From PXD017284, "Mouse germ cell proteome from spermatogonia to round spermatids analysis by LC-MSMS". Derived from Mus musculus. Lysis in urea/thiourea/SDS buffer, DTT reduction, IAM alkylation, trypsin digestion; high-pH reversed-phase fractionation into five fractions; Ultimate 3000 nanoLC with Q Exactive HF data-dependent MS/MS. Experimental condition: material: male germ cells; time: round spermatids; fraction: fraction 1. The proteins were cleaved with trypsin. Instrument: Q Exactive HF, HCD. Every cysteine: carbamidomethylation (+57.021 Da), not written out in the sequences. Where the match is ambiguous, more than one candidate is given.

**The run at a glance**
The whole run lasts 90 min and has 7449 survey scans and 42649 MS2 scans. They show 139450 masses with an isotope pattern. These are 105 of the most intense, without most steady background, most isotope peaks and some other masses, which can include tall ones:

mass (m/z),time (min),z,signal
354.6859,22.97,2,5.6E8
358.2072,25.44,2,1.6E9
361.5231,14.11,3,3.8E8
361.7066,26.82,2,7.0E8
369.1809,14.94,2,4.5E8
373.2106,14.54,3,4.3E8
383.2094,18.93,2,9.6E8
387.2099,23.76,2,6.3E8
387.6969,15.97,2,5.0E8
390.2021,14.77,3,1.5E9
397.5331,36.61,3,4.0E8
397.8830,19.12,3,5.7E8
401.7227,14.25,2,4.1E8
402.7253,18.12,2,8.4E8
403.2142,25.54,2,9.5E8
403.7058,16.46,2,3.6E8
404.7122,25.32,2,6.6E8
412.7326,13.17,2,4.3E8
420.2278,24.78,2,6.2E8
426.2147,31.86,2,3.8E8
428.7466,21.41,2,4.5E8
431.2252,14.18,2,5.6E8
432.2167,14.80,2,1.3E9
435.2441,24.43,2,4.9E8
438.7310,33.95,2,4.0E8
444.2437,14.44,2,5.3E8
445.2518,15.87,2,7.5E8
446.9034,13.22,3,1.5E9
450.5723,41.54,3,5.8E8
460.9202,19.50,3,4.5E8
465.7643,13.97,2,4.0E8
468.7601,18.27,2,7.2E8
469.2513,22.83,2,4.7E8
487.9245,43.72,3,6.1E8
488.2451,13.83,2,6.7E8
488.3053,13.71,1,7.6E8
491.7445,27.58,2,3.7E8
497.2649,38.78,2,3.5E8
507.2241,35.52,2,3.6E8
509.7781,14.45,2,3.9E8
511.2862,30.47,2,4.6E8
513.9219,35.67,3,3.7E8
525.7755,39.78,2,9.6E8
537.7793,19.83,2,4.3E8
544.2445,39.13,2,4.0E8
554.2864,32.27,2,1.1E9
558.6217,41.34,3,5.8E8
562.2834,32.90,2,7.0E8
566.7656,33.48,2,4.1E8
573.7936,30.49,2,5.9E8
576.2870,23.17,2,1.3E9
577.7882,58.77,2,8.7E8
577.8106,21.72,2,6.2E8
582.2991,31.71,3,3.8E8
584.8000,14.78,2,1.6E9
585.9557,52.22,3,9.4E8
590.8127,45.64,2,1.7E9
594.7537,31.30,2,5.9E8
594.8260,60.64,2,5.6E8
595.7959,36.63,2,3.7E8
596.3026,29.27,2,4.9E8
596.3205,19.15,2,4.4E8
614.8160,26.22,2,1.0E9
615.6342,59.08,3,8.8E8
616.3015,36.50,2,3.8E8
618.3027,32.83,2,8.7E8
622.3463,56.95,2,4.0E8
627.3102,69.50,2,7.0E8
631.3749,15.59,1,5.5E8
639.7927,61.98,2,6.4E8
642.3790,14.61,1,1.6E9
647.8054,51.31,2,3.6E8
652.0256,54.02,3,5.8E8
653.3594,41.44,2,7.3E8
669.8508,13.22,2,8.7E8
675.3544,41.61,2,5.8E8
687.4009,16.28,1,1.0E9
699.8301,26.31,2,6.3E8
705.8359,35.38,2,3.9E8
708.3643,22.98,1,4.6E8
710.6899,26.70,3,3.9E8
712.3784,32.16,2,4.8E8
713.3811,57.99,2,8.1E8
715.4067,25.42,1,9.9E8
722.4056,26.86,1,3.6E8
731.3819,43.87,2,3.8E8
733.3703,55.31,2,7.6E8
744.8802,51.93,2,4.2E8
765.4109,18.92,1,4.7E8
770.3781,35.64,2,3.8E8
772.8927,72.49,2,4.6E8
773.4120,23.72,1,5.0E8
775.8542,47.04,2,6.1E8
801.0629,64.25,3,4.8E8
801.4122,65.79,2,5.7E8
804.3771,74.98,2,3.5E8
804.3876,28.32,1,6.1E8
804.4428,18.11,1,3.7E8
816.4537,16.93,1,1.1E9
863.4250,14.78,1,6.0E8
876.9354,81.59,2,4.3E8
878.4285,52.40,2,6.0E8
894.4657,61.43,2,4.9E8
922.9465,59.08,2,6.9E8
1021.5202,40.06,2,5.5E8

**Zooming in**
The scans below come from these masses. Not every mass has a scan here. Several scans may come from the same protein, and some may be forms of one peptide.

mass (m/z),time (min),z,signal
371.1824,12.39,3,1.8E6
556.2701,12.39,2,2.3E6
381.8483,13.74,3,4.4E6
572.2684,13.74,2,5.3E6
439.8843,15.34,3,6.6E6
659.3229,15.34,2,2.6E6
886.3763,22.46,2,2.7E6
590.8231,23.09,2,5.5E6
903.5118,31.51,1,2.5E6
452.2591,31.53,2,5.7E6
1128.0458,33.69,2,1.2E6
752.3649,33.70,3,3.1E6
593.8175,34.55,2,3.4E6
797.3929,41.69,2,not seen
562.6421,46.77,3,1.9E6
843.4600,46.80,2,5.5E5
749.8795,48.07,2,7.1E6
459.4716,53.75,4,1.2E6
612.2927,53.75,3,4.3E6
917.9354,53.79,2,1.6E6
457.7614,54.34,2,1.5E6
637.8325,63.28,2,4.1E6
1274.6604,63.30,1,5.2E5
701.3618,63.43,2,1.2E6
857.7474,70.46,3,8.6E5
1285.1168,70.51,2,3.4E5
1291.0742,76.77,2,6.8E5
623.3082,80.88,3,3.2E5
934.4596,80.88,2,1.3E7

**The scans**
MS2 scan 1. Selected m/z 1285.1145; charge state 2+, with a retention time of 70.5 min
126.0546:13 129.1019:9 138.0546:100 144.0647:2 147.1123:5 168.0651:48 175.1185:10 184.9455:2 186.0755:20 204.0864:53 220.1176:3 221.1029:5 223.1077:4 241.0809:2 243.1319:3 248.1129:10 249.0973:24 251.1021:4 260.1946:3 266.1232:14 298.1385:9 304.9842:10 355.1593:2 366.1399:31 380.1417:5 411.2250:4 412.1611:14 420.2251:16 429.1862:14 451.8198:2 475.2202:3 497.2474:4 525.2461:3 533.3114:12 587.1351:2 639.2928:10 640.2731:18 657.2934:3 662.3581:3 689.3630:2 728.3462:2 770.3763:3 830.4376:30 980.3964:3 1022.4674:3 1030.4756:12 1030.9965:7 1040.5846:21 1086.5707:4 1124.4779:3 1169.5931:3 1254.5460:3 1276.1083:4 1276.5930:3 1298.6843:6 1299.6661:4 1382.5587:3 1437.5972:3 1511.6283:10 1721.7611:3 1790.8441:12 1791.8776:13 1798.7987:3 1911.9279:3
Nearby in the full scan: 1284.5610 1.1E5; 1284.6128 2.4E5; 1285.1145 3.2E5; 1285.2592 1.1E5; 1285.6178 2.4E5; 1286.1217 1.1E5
Ranking:
1) QHYIDLNEEEQEPLPAELCLK as its M+1 isotope, 99%
From: Probable helicase senataxin (Setx, A2AKX3)
Fragment assignments:
* 830.4376 = y7
* 249.0973 = b2-17
* 1040.5846 = y9
* 640.2731 = b5-17
* 420.2251 = y3
* 266.1232 = b2
* 412.1611 = b3-17
* 429.1862 = b3
* 533.3114 = y4
* 248.1129 = b2-18
* 639.2928 = b5-18
* 1511.6283 = b12-17
* 129.1019 = y1-18
* 298.1385 = internal PAE
* 147.1123 = y1
* 1276.1083 = parent-17(2+)
* 411.2250 = internal LPAE
* 1721.7611 = b14-17
* 260.1946 = y2
* 1911.9279 = y16
* 1382.5587 = b11-17
* 657.2934 = b5
* 1124.4779 = b9-18
* 525.2461 = b4-17
* 662.3581 = y5
* 770.3763 = b6
* 355.1593 = internal QEP

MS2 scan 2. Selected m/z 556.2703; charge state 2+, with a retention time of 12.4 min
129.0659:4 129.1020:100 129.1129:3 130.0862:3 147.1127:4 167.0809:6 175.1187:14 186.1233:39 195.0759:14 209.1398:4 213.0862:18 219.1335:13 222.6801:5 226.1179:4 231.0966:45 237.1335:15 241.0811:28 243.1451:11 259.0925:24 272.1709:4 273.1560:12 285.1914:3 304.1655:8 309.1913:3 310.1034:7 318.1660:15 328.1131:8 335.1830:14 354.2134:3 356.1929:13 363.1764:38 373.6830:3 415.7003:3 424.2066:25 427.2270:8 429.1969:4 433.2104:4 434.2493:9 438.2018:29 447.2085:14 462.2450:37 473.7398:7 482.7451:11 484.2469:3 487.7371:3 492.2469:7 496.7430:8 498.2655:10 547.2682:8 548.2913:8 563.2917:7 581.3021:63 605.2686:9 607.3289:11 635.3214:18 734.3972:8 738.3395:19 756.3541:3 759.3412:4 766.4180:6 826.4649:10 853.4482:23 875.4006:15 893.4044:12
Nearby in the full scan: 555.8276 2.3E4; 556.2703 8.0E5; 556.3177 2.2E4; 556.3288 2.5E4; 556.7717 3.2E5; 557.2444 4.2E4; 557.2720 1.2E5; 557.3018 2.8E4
Ranking:
1) EESGKPGAHVT, 99%
From: Heterogeneous nuclear ribonucleoproteins A2/B1 (Hnrnpa2b1, O88569)
Fragment assignments:
* 581.3021 = y6
* 231.0966 = a2
* 186.1233 = internal GK
* 363.1764 = internal PGAH
* 462.2450 = internal PGAHV
* 438.2018 = b9-18(2+)
* 241.0811 = b2-18
* 259.0925 = b2
* 853.4482 = y9
* 738.3395 = b8-18
* 875.4006 = b9-18
* 237.1335 = internal HV
* 447.2085 = b9(2+)
* 219.1335 = y2
* 356.1929 = y3
* 893.4044 = b9
* 273.1560 = internal SGK
* 482.7451 = y10-18(2+)
* 547.2682 = parent-18(2+)
* 328.1131 = b3-18
* 427.2270 = y4
* 496.7430 = b10(2+)
* 563.2917 = y6-18
* 766.4180 = y8
* 226.1179 = internal PGA
* 129.0659 = internal GA
* 209.1398 = internal HV-28
* 756.3541 = b8
* 484.2469 = y5
* 487.7371 = b10-18(2+)
* 354.2134 = internal KPGA

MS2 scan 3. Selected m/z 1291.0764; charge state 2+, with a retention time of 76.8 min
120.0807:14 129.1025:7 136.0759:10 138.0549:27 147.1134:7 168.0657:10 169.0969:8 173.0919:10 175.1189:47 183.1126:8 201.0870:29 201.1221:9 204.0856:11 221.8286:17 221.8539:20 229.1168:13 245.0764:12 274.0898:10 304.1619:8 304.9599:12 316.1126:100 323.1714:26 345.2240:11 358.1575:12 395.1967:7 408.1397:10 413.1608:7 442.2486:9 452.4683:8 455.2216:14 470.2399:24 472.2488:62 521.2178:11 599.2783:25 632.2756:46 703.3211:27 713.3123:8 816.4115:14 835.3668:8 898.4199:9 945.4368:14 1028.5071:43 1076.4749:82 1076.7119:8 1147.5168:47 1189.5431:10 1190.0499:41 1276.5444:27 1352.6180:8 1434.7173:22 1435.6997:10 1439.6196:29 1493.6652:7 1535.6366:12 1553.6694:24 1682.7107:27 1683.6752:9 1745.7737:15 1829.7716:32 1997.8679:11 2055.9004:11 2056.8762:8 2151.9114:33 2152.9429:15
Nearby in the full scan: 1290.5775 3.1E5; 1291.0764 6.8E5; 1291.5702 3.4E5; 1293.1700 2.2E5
Ranking:
1) AEDLPGPAFENYEAMELACPAER as its M+1 isotope, 90%
From: Kelch domain-containing protein 2 (Klhdc2, Q4G5Y1)
Fragment assignments:
* 316.1126 = b3
* 1076.4749 = y9
* 472.2488 = y4
* 175.1189 = y1
* 1147.5168 = y10
* 632.2756 = y5
* 2151.9114 = y19
* 1829.7716 = y15
* 1439.6196 = y12
* 201.0870 = b2
* 703.3211 = y6
* 1682.7107 = y14
* 1276.5444 = y11
* 323.1714 = internal PGPA
* 599.2783 = internal PGPAFE
* 1553.6694 = y13
* 470.2399 = internal PGPAF
* 120.0807 = imm(F)
* 816.4115 = y7
* 455.2216 = y4-17
* 945.4368 = y8
* 229.1168 = internal DL
* 1535.6366 = y13-18
* 358.1575 = internal EDL
* 245.0764 = internal ED
* 1997.8679 = y17
* 173.0919 = a2
* 136.0759 = imm(Y)
* 201.1221 = internal DL-28
* 898.4199 = b9
* 169.0969 = internal PA
* 304.1619 = y2

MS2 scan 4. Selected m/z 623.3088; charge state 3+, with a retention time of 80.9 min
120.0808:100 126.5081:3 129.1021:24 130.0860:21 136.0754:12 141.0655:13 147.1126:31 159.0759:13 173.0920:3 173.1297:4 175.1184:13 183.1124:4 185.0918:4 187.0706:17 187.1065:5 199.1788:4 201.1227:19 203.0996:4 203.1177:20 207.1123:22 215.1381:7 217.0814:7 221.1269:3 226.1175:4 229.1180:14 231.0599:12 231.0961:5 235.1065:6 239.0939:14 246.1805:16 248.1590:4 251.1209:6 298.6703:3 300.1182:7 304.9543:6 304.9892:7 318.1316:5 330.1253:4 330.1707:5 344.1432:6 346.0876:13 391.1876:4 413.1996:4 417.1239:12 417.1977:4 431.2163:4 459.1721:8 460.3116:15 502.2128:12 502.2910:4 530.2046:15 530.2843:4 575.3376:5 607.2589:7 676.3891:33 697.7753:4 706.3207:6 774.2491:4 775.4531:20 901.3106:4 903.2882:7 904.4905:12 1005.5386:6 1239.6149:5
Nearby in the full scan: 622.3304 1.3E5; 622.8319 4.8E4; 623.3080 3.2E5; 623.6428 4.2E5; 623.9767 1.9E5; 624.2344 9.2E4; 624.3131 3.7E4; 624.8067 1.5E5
Ranking:
1) ADDDLVSFTEVTDTLVK, 99%
From: Probable helicase senataxin (Setx, A2AKX3)
Fragment assignments:
* 120.0808 = imm(F)
* 676.3891 = y6
* 147.1126 = y1
* 129.1021 = y1-18
* 207.1123 = internal SF-28
* 130.0860 = y1-17
* 775.4531 = y7
* 201.1227 = internal VT
* 187.0706 = b2
* 246.1805 = y2
* 460.3116 = y4
* 530.2046 = b5
* 229.1180 = internal DL
* 346.0876 = internal DDD
* 159.0759 = a2
* 417.1239 = b4
* 231.0599 = internal DD
* 502.2128 = a5
* 904.4905 = y8
* 459.1721 = internal DDDL
* 215.1381 = internal TL
* 217.0814 = internal TD
* 344.1432 = internal DDL
* 235.1065 = internal SF
* 1005.5386 = y9
* 187.1065 = internal VS
* 231.0961 = internal TE
* 575.3376 = y5
* 173.1297 = internal VT-28
* 183.1124 = internal VT-18
* 417.1977 = internal VTDT

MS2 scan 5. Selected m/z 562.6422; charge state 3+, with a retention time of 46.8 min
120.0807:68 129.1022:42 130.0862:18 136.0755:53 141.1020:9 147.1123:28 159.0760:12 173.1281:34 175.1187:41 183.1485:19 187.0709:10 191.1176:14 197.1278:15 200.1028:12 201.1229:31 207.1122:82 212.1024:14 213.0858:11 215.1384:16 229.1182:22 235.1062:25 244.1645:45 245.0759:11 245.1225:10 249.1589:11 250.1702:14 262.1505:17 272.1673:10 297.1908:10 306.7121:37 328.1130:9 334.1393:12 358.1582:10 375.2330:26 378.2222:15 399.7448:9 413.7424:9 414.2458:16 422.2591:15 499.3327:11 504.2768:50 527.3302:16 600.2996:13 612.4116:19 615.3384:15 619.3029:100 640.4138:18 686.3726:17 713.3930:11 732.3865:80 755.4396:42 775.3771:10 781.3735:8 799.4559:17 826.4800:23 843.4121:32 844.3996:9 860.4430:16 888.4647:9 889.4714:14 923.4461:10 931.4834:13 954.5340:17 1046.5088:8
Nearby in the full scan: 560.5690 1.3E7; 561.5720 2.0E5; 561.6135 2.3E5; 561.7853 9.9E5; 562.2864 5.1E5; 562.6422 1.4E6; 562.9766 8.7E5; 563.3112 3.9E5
Ranking:
1) RKEILDAQLDELSR, 99%
From: Probable helicase senataxin (Setx, A2AKX3)
Fragment assignments:
* 619.3029 = y5
* 732.3865 = y6
* 504.2768 = y4
* 755.4396 = b6
* 175.1187 = y1
* 843.4121 = y7-17
* 375.2330 = y3
* 826.4800 = b7
* 640.4138 = b5
* 954.5340 = b8
* 262.1505 = y2
* 527.3302 = b4
* 860.4430 = y7
* 414.2458 = b3
* 378.2222 = b6(2+)
* 931.4834 = y8
* 499.3327 = a4
* 245.1225 = y2-17
* 358.1582 = internal LDE
* 413.7424 = b7(2+)
* 1046.5088 = y9

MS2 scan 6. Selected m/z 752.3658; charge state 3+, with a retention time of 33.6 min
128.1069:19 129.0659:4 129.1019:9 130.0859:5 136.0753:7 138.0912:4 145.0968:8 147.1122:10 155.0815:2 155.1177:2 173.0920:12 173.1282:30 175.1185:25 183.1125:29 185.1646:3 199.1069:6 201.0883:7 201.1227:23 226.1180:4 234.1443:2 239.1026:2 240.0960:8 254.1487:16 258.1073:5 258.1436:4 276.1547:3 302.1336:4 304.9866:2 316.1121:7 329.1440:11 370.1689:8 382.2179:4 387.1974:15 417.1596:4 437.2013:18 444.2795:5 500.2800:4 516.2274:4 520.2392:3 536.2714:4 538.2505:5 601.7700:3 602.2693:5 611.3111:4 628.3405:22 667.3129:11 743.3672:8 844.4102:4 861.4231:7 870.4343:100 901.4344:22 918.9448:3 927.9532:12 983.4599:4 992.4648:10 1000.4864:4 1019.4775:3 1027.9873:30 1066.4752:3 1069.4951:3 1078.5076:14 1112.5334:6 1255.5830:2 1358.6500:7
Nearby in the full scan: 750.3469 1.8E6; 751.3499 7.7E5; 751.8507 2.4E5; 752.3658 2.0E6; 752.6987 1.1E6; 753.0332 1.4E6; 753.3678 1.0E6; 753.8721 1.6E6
Ranking:
1) VTAEDPQRPSSSVGTDQLPDR, 99%
From: Probable helicase senataxin (Setx, A2AKX3)
Fragment assignments:
* 870.4343 = y16(2+)
* 1027.9873 = y19(2+)
* 173.1282 = a2
* 183.1125 = b2-18
* 175.1185 = y1
* 201.1227 = b2
* 628.3405 = y5
* 901.4344 = y8
* 254.1487 = b3-18
* 387.1974 = y3
* 1078.5076 = y20(2+)
* 927.9532 = y17(2+)
* 173.0920 = internal TA
* 992.4648 = y18(2+)
* 145.0968 = internal TA-28
* 743.3672 = y6
* 370.1689 = y3-17
* 316.1121 = internal AED
* 201.0883 = internal AE
* 1358.6500 = y13
* 861.4231 = y16-18(2+)
* 382.2179 = internal PQR
* 844.4102 = y7
* 500.2800 = y4
* 302.1336 = internal TAE
* 417.1596 = internal TAED
* 516.2274 = b5
* 258.1436 = internal VGT
* 226.1180 = internal PQ
* 611.3111 = y5-17
* 918.9448 = y17-18(2+)
* 1069.4951 = y20-18(2+)
* 1019.4775 = y19-17(2+)
* 155.0815 = internal TA-18
* 1255.5830 = b12

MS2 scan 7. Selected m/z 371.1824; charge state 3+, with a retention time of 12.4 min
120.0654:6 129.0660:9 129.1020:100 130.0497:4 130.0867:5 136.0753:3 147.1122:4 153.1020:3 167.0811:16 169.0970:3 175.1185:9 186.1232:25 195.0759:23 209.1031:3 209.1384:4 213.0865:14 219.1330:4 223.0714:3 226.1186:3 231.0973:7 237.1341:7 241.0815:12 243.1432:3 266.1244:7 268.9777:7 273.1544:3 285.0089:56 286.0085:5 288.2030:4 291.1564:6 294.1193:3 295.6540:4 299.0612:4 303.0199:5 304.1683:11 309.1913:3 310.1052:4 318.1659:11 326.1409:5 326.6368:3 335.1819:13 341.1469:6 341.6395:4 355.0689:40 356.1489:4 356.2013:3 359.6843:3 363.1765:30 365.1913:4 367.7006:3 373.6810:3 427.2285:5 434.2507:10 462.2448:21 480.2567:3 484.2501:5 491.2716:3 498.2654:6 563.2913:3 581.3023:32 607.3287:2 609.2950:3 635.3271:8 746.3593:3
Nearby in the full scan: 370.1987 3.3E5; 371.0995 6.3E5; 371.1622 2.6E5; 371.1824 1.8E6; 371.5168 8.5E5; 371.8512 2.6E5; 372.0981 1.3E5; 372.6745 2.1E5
Same neutral mass as scan 2, at another charge and at about the same time. Shared peaks include scan 2's y2, y4, y5 and y6.
Ranking:
1) EESGKPGAHVT, 75%
From: Heterogeneous nuclear ribonucleoproteins A2/B1 (Hnrnpa2b1, O88569), if the peptide is right
Fragment assignments:
* 581.3023 = y6
* 241.0815 = b2-18
* 231.0973 = a2
* 266.1244 = b5(2+)
* 291.1564 = y6(2+)
* 120.0654 = y1
* 484.2501 = y5
* 427.2285 = y4
* 219.1330 = y2
* 563.2913 = y6-18

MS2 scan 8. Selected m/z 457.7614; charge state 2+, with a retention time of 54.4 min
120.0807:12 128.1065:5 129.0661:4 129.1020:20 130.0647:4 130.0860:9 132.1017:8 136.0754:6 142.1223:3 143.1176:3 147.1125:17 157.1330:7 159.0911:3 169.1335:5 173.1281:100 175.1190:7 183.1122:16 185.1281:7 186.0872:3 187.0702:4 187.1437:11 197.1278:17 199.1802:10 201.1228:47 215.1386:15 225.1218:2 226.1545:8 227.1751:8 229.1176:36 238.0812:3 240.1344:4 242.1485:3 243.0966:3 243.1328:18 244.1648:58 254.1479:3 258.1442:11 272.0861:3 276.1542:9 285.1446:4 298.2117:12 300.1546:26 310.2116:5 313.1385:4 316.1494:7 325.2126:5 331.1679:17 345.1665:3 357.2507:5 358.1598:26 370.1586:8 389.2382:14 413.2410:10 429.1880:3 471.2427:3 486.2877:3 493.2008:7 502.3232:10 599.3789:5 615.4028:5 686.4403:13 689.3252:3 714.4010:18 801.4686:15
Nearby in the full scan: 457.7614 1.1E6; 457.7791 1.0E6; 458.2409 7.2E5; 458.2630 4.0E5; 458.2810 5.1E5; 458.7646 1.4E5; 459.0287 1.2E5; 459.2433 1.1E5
Ranking:
1) SLDIEIPK, 99%
From: Protein arginine N-methyltransferase 9 (Prmt9, Q3U3W5)
Fragment assignments:
* 173.1281 = a2
* 244.1648 = y2
* 201.1228 = b2
* 358.1598 = internal DIE
* 129.1020 = y1-18
* 714.4010 = y6
* 147.1125 = y1
* 183.1122 = b2-18
* 130.0860 = y1-17
* 226.1545 = y2-18
* 316.1494 = b3
* 357.2507 = y3
* 599.3789 = y5
* 486.2877 = y4
* 471.2427 = internal LDIE

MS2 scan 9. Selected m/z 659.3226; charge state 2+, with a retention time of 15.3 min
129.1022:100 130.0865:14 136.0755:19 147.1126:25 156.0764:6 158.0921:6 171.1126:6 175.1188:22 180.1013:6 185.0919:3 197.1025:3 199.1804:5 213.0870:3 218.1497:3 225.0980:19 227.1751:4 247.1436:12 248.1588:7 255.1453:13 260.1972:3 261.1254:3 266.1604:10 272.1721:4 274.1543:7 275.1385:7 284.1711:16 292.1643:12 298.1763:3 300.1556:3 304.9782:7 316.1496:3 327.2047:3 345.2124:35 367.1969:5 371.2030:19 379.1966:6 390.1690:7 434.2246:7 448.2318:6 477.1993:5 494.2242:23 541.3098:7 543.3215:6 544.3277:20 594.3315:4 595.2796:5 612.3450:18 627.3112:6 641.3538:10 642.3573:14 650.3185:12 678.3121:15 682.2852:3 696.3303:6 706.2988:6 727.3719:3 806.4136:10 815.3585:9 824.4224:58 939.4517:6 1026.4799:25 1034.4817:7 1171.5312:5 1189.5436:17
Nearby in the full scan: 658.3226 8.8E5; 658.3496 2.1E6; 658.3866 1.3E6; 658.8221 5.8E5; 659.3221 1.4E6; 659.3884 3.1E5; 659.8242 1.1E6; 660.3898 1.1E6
Ranking:
1) KYSDPDAGLSHK, 99%
From: Probable helicase senataxin (Setx, A2AKX3)
Fragment assignments:
* 129.1022 = y1-18
* 824.4224 = y8
* 147.1126 = y1
* 1026.4799 = y10
* 494.2242 = b4
* 225.0980 = internal SH
* 136.0755 = imm(Y)
* 371.2030 = y3
* 612.3450 = y6
* 1189.5436 = y11
* 284.1711 = y2
* 678.3121 = a6
* 130.0865 = y1-17
* 650.3185 = parent-18(2+)
* 292.1643 = b2
* 806.4136 = y8-18
* 266.1604 = y2-18
* 275.1385 = b2-17
* 1034.4817 = b10
* 274.1543 = b2-18
* 541.3098 = y5
* 706.2988 = b6
* 379.1966 = b3
* 939.4517 = y9
* 171.1126 = internal GL
* 1171.5312 = b11
* 595.2796 = y11(2+)
* 477.1993 = b4-17
* 594.3315 = y6-18
* 185.0919 = internal DP-28
* 727.3719 = y7
* 213.0870 = internal DP
* 197.1025 = internal SH-28

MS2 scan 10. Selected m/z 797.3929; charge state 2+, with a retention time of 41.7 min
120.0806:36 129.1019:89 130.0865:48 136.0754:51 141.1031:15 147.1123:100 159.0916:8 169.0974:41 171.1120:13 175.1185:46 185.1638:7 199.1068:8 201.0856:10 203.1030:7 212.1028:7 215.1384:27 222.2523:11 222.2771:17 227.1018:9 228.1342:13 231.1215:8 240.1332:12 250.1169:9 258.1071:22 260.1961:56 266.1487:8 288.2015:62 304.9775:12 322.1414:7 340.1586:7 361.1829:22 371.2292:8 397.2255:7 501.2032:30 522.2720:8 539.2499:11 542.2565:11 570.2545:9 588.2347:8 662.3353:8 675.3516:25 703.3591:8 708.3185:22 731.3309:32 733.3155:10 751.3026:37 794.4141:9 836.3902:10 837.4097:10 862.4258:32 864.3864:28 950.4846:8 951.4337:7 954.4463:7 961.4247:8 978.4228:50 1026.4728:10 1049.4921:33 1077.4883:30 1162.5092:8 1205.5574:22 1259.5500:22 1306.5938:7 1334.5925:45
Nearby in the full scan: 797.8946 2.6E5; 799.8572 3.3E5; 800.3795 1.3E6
Ranking:
1) RDNDSYINVQEIK, 99%
From: Probable helicase senataxin (Setx, A2AKX3)
Fragment assignments:
* 147.1123 = y1
* 129.1019 = y1-18
* 260.1961 = y2
* 136.0754 = imm(Y)
* 978.4228 = b8
* 130.0865 = y1-17
* 1334.5925 = b11
* 751.3026 = b6
* 1049.4921 = a9
* 501.2032 = b4
* 1077.4883 = b9
* 864.3864 = b7
* 1205.5574 = b10
* 539.2499 = b9(2+)
* 836.3902 = a7
* 588.2347 = b5
* 371.2292 = y3-18
* 1306.5938 = a11

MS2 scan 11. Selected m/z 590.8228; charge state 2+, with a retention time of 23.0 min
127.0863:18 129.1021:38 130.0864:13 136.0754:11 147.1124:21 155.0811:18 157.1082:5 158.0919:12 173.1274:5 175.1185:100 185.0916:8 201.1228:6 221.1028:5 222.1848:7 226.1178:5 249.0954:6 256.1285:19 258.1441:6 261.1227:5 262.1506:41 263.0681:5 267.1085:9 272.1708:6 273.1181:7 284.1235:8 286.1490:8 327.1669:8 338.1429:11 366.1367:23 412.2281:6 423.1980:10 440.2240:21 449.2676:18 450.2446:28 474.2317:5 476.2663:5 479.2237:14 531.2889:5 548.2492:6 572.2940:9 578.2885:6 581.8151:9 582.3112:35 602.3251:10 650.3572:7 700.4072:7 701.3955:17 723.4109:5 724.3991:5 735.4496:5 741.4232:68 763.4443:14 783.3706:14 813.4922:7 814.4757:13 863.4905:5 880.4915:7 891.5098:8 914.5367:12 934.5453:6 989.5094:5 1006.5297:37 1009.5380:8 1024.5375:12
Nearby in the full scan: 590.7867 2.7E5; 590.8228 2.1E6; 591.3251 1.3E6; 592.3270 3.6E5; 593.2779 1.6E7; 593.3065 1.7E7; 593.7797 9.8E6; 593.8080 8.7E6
Ranking:
1) GPERPLLQDR, 99%
From: Probable helicase senataxin (Setx, A2AKX3)
Fragment assignments:
* 175.1185 = y1
* 741.4232 = y6
* 1006.5297 = b9
* 582.3112 = parent-17(2+)
* 440.2240 = b4
* 256.1285 = a3
* 127.0863 = a2
* 155.0811 = b2
* 449.2676 = y7(2+)
* 763.4443 = b7
* 158.0919 = y1-17
* 423.1980 = b4-17
* 581.8151 = parent-18(2+)
* 1009.5380 = y8-17
* 891.5098 = b8
* 284.1235 = b3
* 286.1490 = internal ER
* 273.1181 = y2-17
* 650.3572 = b6
* 880.4915 = y7-17
* 412.2281 = a4
* 157.1082 = y1-18
* 735.4496 = a7
* 723.4109 = y6-18
* 724.3991 = y6-17
* 989.5094 = b9-17
* 531.2889 = y4

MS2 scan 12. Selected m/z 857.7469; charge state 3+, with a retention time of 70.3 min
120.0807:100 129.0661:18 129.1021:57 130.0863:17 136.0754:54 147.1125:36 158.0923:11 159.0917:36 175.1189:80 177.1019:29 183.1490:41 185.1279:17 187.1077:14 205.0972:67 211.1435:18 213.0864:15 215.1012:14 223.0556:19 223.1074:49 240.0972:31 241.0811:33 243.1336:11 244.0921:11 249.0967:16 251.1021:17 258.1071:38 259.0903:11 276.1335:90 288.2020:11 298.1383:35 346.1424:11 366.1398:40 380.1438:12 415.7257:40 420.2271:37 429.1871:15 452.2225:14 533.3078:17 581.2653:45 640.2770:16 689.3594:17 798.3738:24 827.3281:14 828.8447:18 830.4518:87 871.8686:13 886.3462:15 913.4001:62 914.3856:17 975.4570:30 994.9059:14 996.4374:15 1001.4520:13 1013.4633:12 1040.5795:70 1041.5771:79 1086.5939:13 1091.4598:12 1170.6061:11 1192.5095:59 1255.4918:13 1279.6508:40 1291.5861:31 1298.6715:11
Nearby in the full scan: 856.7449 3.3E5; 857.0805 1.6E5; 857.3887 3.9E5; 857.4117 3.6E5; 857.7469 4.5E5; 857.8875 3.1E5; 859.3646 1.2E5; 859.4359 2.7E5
Ranking:
1) QHYIDLNEEEQEPLPAELCLK as its M+3 isotope, 90%
From: Probable helicase senataxin (Setx, A2AKX3)
Fragment assignments:
* 1041.5771 = y9 iso1
* 1040.5795 = y9
* 129.1021 = y1-18
* 136.0754 = imm(Y)
* 415.7257 = y7(2+)
* 420.2271 = y3
* 147.1125 = y1
* 298.1383 = internal PAE
* 533.3078 = y4
* 130.0863 = y1-17
* 249.0967 = b2-17
* 640.2770 = b5-17
* 429.1871 = b3
* 996.4374 = b8-17
* 1013.4633 = b8

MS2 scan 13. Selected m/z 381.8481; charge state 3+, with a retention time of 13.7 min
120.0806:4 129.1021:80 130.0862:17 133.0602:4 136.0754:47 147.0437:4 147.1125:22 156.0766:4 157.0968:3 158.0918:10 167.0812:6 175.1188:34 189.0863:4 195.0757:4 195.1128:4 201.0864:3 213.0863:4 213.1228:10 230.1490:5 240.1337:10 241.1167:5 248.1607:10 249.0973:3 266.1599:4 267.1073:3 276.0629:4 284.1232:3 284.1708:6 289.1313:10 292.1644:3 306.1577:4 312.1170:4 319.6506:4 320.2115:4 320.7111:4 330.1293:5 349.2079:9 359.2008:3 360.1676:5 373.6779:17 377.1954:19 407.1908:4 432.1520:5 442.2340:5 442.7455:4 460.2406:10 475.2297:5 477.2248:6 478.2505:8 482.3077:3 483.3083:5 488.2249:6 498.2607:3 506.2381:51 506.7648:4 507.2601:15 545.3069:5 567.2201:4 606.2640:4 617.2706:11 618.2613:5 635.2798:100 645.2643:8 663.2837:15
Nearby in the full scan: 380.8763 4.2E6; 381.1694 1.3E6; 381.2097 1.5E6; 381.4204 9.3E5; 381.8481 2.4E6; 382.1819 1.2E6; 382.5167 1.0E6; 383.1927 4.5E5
Ranking:
1) YKDCVETTK, 99%
From: Probable helicase senataxin (Setx, A2AKX3)
Fragment assignments:
* 129.1021 = y1-18
* 136.0754 = imm(Y)
* 147.1125 = y1
* 130.0862 = y1-17
* 460.2406 = y4-18
* 248.1607 = y2
* 349.2079 = y3
* 478.2505 = y4
* 230.1490 = y2-18
* 360.1676 = y6-18(2+)
* 407.1908 = b3
* 567.2201 = b4
* 292.1644 = b2

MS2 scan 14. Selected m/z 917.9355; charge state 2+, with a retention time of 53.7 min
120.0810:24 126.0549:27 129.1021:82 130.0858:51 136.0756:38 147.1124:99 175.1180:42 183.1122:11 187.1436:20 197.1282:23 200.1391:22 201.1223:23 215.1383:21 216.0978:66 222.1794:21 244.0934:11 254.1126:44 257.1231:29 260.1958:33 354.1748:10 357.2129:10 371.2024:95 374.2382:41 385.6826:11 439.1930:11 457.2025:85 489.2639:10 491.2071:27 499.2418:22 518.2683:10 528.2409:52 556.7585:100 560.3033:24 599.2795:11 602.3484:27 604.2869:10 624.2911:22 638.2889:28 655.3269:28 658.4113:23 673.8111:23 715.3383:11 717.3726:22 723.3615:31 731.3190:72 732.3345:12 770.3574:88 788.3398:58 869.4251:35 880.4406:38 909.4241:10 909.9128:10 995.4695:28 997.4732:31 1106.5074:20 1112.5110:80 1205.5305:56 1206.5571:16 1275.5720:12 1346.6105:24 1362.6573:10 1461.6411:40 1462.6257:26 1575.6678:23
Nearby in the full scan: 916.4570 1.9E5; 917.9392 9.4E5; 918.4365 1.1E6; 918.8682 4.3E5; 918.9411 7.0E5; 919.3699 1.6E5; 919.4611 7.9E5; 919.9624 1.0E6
Ranking:
1) RVDFHDVQDYADNIK, 99%
From: Ras-related protein Rab-24 (Rab24, P35290)
Fragment assignments:
* 556.7585 = b9(2+)
* 147.1124 = y1
* 371.2024 = b3
* 770.3574 = b6
* 129.1021 = y1-18
* 1112.5110 = b9
* 731.3190 = b12(2+)
* 216.0978 = internal QD-28
* 788.3398 = b13(2+)
* 130.0858 = y1-17
* 374.2382 = y3
* 1461.6411 = b12
* 136.0756 = imm(Y)
* 869.4251 = b7
* 260.1958 = y2
* 723.3615 = y6
* 997.4732 = b8
* 638.2889 = b10(2+)
* 655.3269 = b5
* 120.0810 = imm(F)
* 1346.6105 = b11
* 560.3033 = y5
* 1575.6678 = b13
* 673.8111 = b11(2+)
* 499.2418 = b8(2+)
* 1275.5720 = b10
* 244.0934 = internal QD
* 518.2683 = b4
* 489.2639 = y4
* 354.1748 = b3-17
* 909.4241 = parent-17(2+)
* 357.2129 = y3-17

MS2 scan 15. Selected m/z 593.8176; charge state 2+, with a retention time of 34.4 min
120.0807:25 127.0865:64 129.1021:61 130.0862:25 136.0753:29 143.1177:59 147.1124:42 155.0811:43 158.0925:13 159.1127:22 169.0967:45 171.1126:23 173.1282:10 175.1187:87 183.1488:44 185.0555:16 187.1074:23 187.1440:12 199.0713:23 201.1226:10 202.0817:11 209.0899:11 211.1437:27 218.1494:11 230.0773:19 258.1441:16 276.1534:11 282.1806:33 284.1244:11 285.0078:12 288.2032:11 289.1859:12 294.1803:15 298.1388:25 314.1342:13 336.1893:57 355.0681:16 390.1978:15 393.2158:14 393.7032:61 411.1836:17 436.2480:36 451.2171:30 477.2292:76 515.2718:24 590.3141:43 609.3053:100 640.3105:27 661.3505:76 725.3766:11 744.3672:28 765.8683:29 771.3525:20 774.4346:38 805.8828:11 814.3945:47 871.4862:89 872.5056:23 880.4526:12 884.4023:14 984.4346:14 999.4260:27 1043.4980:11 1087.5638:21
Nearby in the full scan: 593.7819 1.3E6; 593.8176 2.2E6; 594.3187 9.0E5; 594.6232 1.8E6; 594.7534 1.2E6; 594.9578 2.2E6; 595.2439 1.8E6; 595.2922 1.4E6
Ranking:
1) VSEPLAISNEK, 99%
From: Probable helicase senataxin (Setx, A2AKX3)
Fragment assignments:
* 871.4862 = y8
* 477.2292 = y4
* 661.3505 = y6
* 129.1021 = y1-18
* 169.0967 = b2-18
* 590.3141 = y5
* 147.1124 = y1
* 774.4346 = y7
* 436.2480 = y8(2+)
* 282.1806 = internal PLA
* 298.1388 = b3-18
* 130.0862 = y1-17
* 187.1074 = b2
* 159.1127 = a2
* 1087.5638 = y10
* 258.1441 = y2-18
* 390.1978 = y3
* 314.1342 = internal SEP
* 276.1534 = y2

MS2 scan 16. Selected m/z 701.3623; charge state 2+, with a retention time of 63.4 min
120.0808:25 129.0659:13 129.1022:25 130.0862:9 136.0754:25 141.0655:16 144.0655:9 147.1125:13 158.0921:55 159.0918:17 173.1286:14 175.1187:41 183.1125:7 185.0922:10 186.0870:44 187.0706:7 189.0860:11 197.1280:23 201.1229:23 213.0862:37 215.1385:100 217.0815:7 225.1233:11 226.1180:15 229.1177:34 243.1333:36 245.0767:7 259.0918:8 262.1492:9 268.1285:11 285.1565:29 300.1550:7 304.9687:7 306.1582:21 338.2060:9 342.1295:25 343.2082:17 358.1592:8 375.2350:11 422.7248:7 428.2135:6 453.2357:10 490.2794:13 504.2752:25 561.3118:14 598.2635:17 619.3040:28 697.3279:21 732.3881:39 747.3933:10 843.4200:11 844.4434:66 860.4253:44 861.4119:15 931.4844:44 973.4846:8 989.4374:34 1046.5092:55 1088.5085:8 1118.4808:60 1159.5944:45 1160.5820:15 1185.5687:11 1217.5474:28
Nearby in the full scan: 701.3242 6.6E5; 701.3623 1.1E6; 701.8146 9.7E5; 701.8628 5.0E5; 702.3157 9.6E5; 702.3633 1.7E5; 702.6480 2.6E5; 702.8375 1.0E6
Against scan 5, the neutral mass is about 284.19 Da lighter. Recurring here: that scan's y1, y2, y3, y4, y5, y6, y8 and y9. Shifted by that mass: that scan's b4 to 243.1333 (b2 here).
Ranking:
1) EILDAQLDELSR, 99%
From: Probable helicase senataxin (Setx, A2AKX3)
Fragment assignments:
* 215.1385 = a2
* 158.0921 = y1-17
* 1046.5092 = y9
* 1159.5944 = y10
* 931.4844 = y8
* 175.1187 = y1
* 732.3881 = y6
* 243.1333 = b2
* 619.3040 = y5
* 504.2752 = y4
* 225.1233 = b2-18
* 375.2350 = y3
* 843.4200 = y7-17
* 453.2357 = b4-18
* 262.1492 = y2
* 338.2060 = b3-18
* 358.1592 = internal LDE
* 300.1550 = internal LDA
* 428.2135 = internal LDAQ
Likely interfering peptide: NAVEEYVYEMR (2+), giving b2 186.0870, b3 285.1565, y2 306.1582, y4 598.2635, y5 697.3279, y7 989.4374, y8 1118.4808, y9 1217.5474

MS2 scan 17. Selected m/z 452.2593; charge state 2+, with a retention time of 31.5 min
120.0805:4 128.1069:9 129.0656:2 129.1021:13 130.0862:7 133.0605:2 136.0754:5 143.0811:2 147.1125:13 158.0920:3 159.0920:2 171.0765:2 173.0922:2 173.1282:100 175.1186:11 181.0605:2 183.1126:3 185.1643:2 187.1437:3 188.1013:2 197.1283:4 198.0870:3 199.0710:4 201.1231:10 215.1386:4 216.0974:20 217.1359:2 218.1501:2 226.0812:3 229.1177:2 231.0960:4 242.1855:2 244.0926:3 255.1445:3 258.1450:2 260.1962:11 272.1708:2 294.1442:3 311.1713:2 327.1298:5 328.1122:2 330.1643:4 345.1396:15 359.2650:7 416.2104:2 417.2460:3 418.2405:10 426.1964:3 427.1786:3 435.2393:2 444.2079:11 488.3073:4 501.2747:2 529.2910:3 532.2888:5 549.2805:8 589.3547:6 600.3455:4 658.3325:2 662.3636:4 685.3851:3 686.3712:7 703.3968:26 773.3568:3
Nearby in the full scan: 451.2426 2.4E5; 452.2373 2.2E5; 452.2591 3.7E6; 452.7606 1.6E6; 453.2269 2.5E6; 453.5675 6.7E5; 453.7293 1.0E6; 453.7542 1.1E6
Ranking:
1) SINTEVLK, 99%
From: Probable helicase senataxin (Setx, A2AKX3)
Fragment assignments:
* 173.1282 = a2
* 703.3968 = y6
* 216.0974 = internal NT
* 345.1396 = internal NTE
* 129.1021 = y1-18
* 147.1125 = y1
* 444.2079 = internal NTEV
* 260.1962 = y2
* 201.1231 = b2
* 130.0862 = y1-17
* 359.2650 = y3
* 686.3712 = y6-17
* 589.3547 = y5
* 327.1298 = internal NTE-18
* 330.1643 = internal TEV
* 488.3073 = y4
* 231.0960 = internal TE
* 198.0870 = internal NT-18
* 685.3851 = y6-18
* 183.1126 = b2-18
* 416.2104 = b4
* 188.1013 = internal NT-28
* 242.1855 = y2-18
* 229.1177 = internal EV

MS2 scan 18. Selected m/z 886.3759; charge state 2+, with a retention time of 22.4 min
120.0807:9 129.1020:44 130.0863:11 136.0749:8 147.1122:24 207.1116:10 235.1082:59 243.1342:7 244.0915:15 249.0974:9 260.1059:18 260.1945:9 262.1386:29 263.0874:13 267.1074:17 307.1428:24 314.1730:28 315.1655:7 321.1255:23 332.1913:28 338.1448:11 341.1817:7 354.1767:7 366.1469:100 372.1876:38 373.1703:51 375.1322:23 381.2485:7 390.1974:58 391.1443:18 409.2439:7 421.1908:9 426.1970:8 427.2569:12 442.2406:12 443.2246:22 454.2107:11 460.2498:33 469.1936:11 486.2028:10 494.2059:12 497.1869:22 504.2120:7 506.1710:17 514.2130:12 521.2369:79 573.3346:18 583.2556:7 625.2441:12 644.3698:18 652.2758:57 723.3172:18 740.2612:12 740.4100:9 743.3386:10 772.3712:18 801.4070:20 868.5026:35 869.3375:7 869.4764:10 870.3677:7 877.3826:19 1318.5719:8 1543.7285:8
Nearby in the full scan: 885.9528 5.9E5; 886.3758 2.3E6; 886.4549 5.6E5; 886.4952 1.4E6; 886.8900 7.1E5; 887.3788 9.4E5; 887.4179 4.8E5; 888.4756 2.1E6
Ranking:
1) EHAGPHSSVSAEEFCK, 75%
From: Probable helicase senataxin (Setx, A2AKX3), if the peptide is right
Fragment assignments:
* 129.1020 = y1-18
* 307.1428 = y2
* 147.1122 = y1
* 877.3826 = parent-18(2+)
* 267.1074 = b2
* 454.2107 = y3
* 130.0863 = y1-17
* 338.1448 = b3
* 249.0974 = b2-18
* 120.0807 = imm(F)
* 1318.5719 = b13
* 870.3677 = y7
* 583.2556 = y4

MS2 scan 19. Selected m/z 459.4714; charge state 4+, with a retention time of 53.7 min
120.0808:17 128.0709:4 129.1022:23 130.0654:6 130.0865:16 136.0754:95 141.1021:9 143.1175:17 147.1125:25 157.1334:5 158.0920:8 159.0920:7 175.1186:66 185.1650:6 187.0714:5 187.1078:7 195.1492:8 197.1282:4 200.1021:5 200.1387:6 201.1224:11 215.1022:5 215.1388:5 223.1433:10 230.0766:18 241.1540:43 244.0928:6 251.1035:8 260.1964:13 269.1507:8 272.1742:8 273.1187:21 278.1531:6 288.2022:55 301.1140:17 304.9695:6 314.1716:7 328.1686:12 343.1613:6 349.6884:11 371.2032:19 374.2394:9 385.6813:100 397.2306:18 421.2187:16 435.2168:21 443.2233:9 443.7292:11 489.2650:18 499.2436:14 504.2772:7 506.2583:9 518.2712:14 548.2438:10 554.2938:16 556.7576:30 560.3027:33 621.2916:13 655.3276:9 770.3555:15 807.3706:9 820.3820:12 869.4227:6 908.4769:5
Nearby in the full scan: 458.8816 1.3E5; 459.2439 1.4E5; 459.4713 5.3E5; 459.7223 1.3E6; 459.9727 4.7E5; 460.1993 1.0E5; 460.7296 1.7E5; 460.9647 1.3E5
The same neutral mass as scan 14, in a different charge state and at about the same time. The peaks in common include scan 14's b7, b8(2+), b9(2+), y1, y2, y3, y4 and y5.
Ranking:
1) RVDFHDVQDYADNIK, 99%
From: Ras-related protein Rab-24 (Rab24, P35290)
Fragment assignments:
* 385.6813 = b6(2+)
* 136.0754 = imm(Y)
* 560.3027 = y5
* 556.7576 = b9(2+)
* 147.1125 = y1
* 129.1022 = y1-18
* 435.2168 = b7(2+)
* 371.2032 = b3
* 230.0766 = internal DN
* 489.2650 = y4
* 301.1140 = internal ADN
* 120.0808 = b2-17(2+)
* 130.0865 = y1-17
* 770.3555 = b6
* 518.2712 = b4
* 499.2436 = b8(2+)
* 260.1964 = y2
* 820.3820 = y7-18
* 328.1686 = b5(2+)
* 548.2438 = b9-17(2+)
* 655.3276 = b5
* 374.2394 = y3
* 187.1078 = internal VD-28
* 869.4227 = b7
* 244.0928 = internal QD
* 343.1613 = internal DVQ
* 215.1022 = internal VD
* 187.0714 = internal AD

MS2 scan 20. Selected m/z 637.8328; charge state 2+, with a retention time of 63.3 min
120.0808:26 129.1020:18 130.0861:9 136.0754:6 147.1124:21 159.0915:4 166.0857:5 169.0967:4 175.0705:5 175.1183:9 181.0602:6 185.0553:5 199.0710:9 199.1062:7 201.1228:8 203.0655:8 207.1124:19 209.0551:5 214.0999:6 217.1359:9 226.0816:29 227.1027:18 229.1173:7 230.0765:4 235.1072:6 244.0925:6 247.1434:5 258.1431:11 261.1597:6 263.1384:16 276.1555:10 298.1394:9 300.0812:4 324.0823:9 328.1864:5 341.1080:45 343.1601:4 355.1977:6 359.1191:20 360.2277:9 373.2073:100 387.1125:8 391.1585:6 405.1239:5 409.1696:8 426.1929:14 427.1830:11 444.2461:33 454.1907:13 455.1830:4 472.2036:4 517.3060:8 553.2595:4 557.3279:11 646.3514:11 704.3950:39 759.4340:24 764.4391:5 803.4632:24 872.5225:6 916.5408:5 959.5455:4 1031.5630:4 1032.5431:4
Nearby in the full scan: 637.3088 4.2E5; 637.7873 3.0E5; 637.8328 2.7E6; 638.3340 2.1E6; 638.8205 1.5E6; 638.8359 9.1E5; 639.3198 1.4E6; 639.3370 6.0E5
Ranking:
1) ENDLVFLAPEK, 99%
From: Probable helicase senataxin (Setx, A2AKX3)
Fragment assignments:
* 373.2073 = y3
* 341.1080 = b3-18
* 704.3950 = y6
* 444.2461 = y4
* 226.0816 = b2-18
* 120.0808 = imm(F)
* 803.4632 = y7
* 147.1124 = y1
* 359.1191 = b3
* 227.1027 = internal PE
* 129.1020 = y1-18
* 454.1907 = b4-18
* 557.3279 = y5
* 258.1431 = y2-18
* 276.1555 = y2
* 130.0861 = y1-17
* 360.2277 = internal LVF
* 298.1394 = internal APE
* 201.1228 = internal DL-28
* 199.1062 = internal PE-28
* 229.1173 = internal DL
* 244.0925 = b2
* 355.1977 = y3-18
* 261.1597 = internal FL
* 247.1434 = internal VF
* 916.5408 = y8
* 328.1864 = internal DLV
* 230.0765 = internal ND
* 169.0967 = internal AP
* 343.1601 = internal NDL
* 553.2595 = b5-18
* 472.2036 = b4
Likely interfering peptide: DSDSILETLQR (2+), giving y1 175.1183, b2 203.0655, b4 405.1239, y4 517.3060, y5 646.3514, y6 759.4340, y7 872.5225, y8 959.5455

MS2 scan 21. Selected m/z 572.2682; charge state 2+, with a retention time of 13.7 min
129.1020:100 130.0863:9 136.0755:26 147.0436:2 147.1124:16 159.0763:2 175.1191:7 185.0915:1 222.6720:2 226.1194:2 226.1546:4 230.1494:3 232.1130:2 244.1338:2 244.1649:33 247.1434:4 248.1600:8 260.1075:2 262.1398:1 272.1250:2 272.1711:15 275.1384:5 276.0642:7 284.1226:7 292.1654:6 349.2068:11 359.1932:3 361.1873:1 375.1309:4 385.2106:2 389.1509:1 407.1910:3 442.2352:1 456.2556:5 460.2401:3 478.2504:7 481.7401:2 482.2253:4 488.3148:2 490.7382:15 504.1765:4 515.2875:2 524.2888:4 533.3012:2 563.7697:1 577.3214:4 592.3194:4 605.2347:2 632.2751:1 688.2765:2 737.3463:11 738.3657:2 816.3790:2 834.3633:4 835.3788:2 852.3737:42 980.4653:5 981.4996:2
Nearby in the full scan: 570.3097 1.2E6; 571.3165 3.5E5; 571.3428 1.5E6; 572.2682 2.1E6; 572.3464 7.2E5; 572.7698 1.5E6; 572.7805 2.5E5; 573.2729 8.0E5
The same neutral mass as scan 13, at another charge and at about the same time. Shared peaks include scan 13's b2, b3, y1, y2, y3 and y4.
Ranking:
1) YKDCVETTK, 99%
From: Probable helicase senataxin (Setx, A2AKX3)
Fragment assignments:
* 129.1020 = y1-18
* 852.3737 = y7
* 136.0755 = imm(Y)
* 147.1124 = y1
* 490.7382 = y8(2+)
* 349.2068 = y3
* 737.3463 = y6
* 130.0863 = y1-17
* 248.1600 = y2
* 478.2504 = y4
* 276.0642 = internal DC
* 292.1654 = b2
* 275.1384 = b2-17
* 980.4653 = y8
* 482.2253 = y8-17(2+)
* 375.1309 = internal DCV
* 577.3214 = y5
* 504.1765 = internal DCVE
* 834.3633 = y7-18
* 460.2401 = y4-18
* 407.1910 = b3
* 230.1494 = y2-18
* 260.1075 = internal CV
* 232.1130 = internal CV-28
* 389.1509 = internal CVE

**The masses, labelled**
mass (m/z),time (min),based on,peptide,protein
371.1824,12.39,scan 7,EESGKPGAHVT (uncertain),"Hnrnpa2b1, if the peptide is right"
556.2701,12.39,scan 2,EESGKPGAHVT,Hnrnpa2b1
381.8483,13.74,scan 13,YKDCVETTK,Setx
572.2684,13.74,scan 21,YKDCVETTK,Setx
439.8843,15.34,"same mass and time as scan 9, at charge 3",KYSDPDAGLSHK,Setx
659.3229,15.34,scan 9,KYSDPDAGLSHK,Setx
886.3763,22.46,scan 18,EHAGPHSSVSAEEFCK (uncertain),"Setx, if the peptide is right"
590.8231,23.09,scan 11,GPERPLLQDR,Setx
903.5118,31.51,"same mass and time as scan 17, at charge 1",SINTEVLK,Setx
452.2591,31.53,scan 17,SINTEVLK,Setx
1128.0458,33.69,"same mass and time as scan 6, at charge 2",VTAEDPQRPSSSVGTDQLPDR,Setx
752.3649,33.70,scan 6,VTAEDPQRPSSSVGTDQLPDR,Setx
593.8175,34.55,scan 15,VSEPLAISNEK,Setx
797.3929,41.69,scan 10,RDNDSYINVQEIK,Setx
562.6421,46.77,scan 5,RKEILDAQLDELSR,Setx
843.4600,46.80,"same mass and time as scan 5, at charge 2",RKEILDAQLDELSR,Setx
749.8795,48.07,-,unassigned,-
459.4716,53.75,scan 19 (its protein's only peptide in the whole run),RVDFHDVQDYADNIK,Rab24 (rests on one peptide)
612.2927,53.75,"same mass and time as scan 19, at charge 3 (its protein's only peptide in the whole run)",RVDFHDVQDYADNIK,Rab24 (rests on one peptide)
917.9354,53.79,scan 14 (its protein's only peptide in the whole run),RVDFHDVQDYADNIK,Rab24 (rests on one peptide)
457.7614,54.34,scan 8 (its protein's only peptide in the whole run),SLDIEIPK,Prmt9 (rests on one peptide)
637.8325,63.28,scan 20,ENDLVFLAPEK,Setx
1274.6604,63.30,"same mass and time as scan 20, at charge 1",ENDLVFLAPEK,Setx
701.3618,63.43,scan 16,EILDAQLDELSR,Setx
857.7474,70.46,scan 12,QHYIDLNEEEQEPLPAELCLK as its M+3 isotope,Setx
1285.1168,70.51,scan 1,QHYIDLNEEEQEPLPAELCLK as its M+1 isotope,Setx
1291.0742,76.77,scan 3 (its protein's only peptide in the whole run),AEDLPGPAFENYEAMELACPAER as its M+1 isotope,Klhdc2 (rests on one peptide)
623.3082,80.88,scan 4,ADDDLVSFTEVTDTLVK,Setx
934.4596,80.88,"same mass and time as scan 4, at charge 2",ADDDLVSFTEVTDTLVK,Setx

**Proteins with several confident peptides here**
- Scans 1, 4, 5, 6, 9, 10, 11, 12, 13, 15, 16, 17, 20 and 21: 12 peptides of Probable helicase senataxin (Setx, A2AKX3). These scans cover residues 669-689, 885-901, 1159-1179, 1384-1394, 1531-1539, 1788-1798, 2027-2034, 2059-2072, 2285-2297, 2496-2505 and 2593-2604 of its 2646 residues. Scan 18 may belong here too.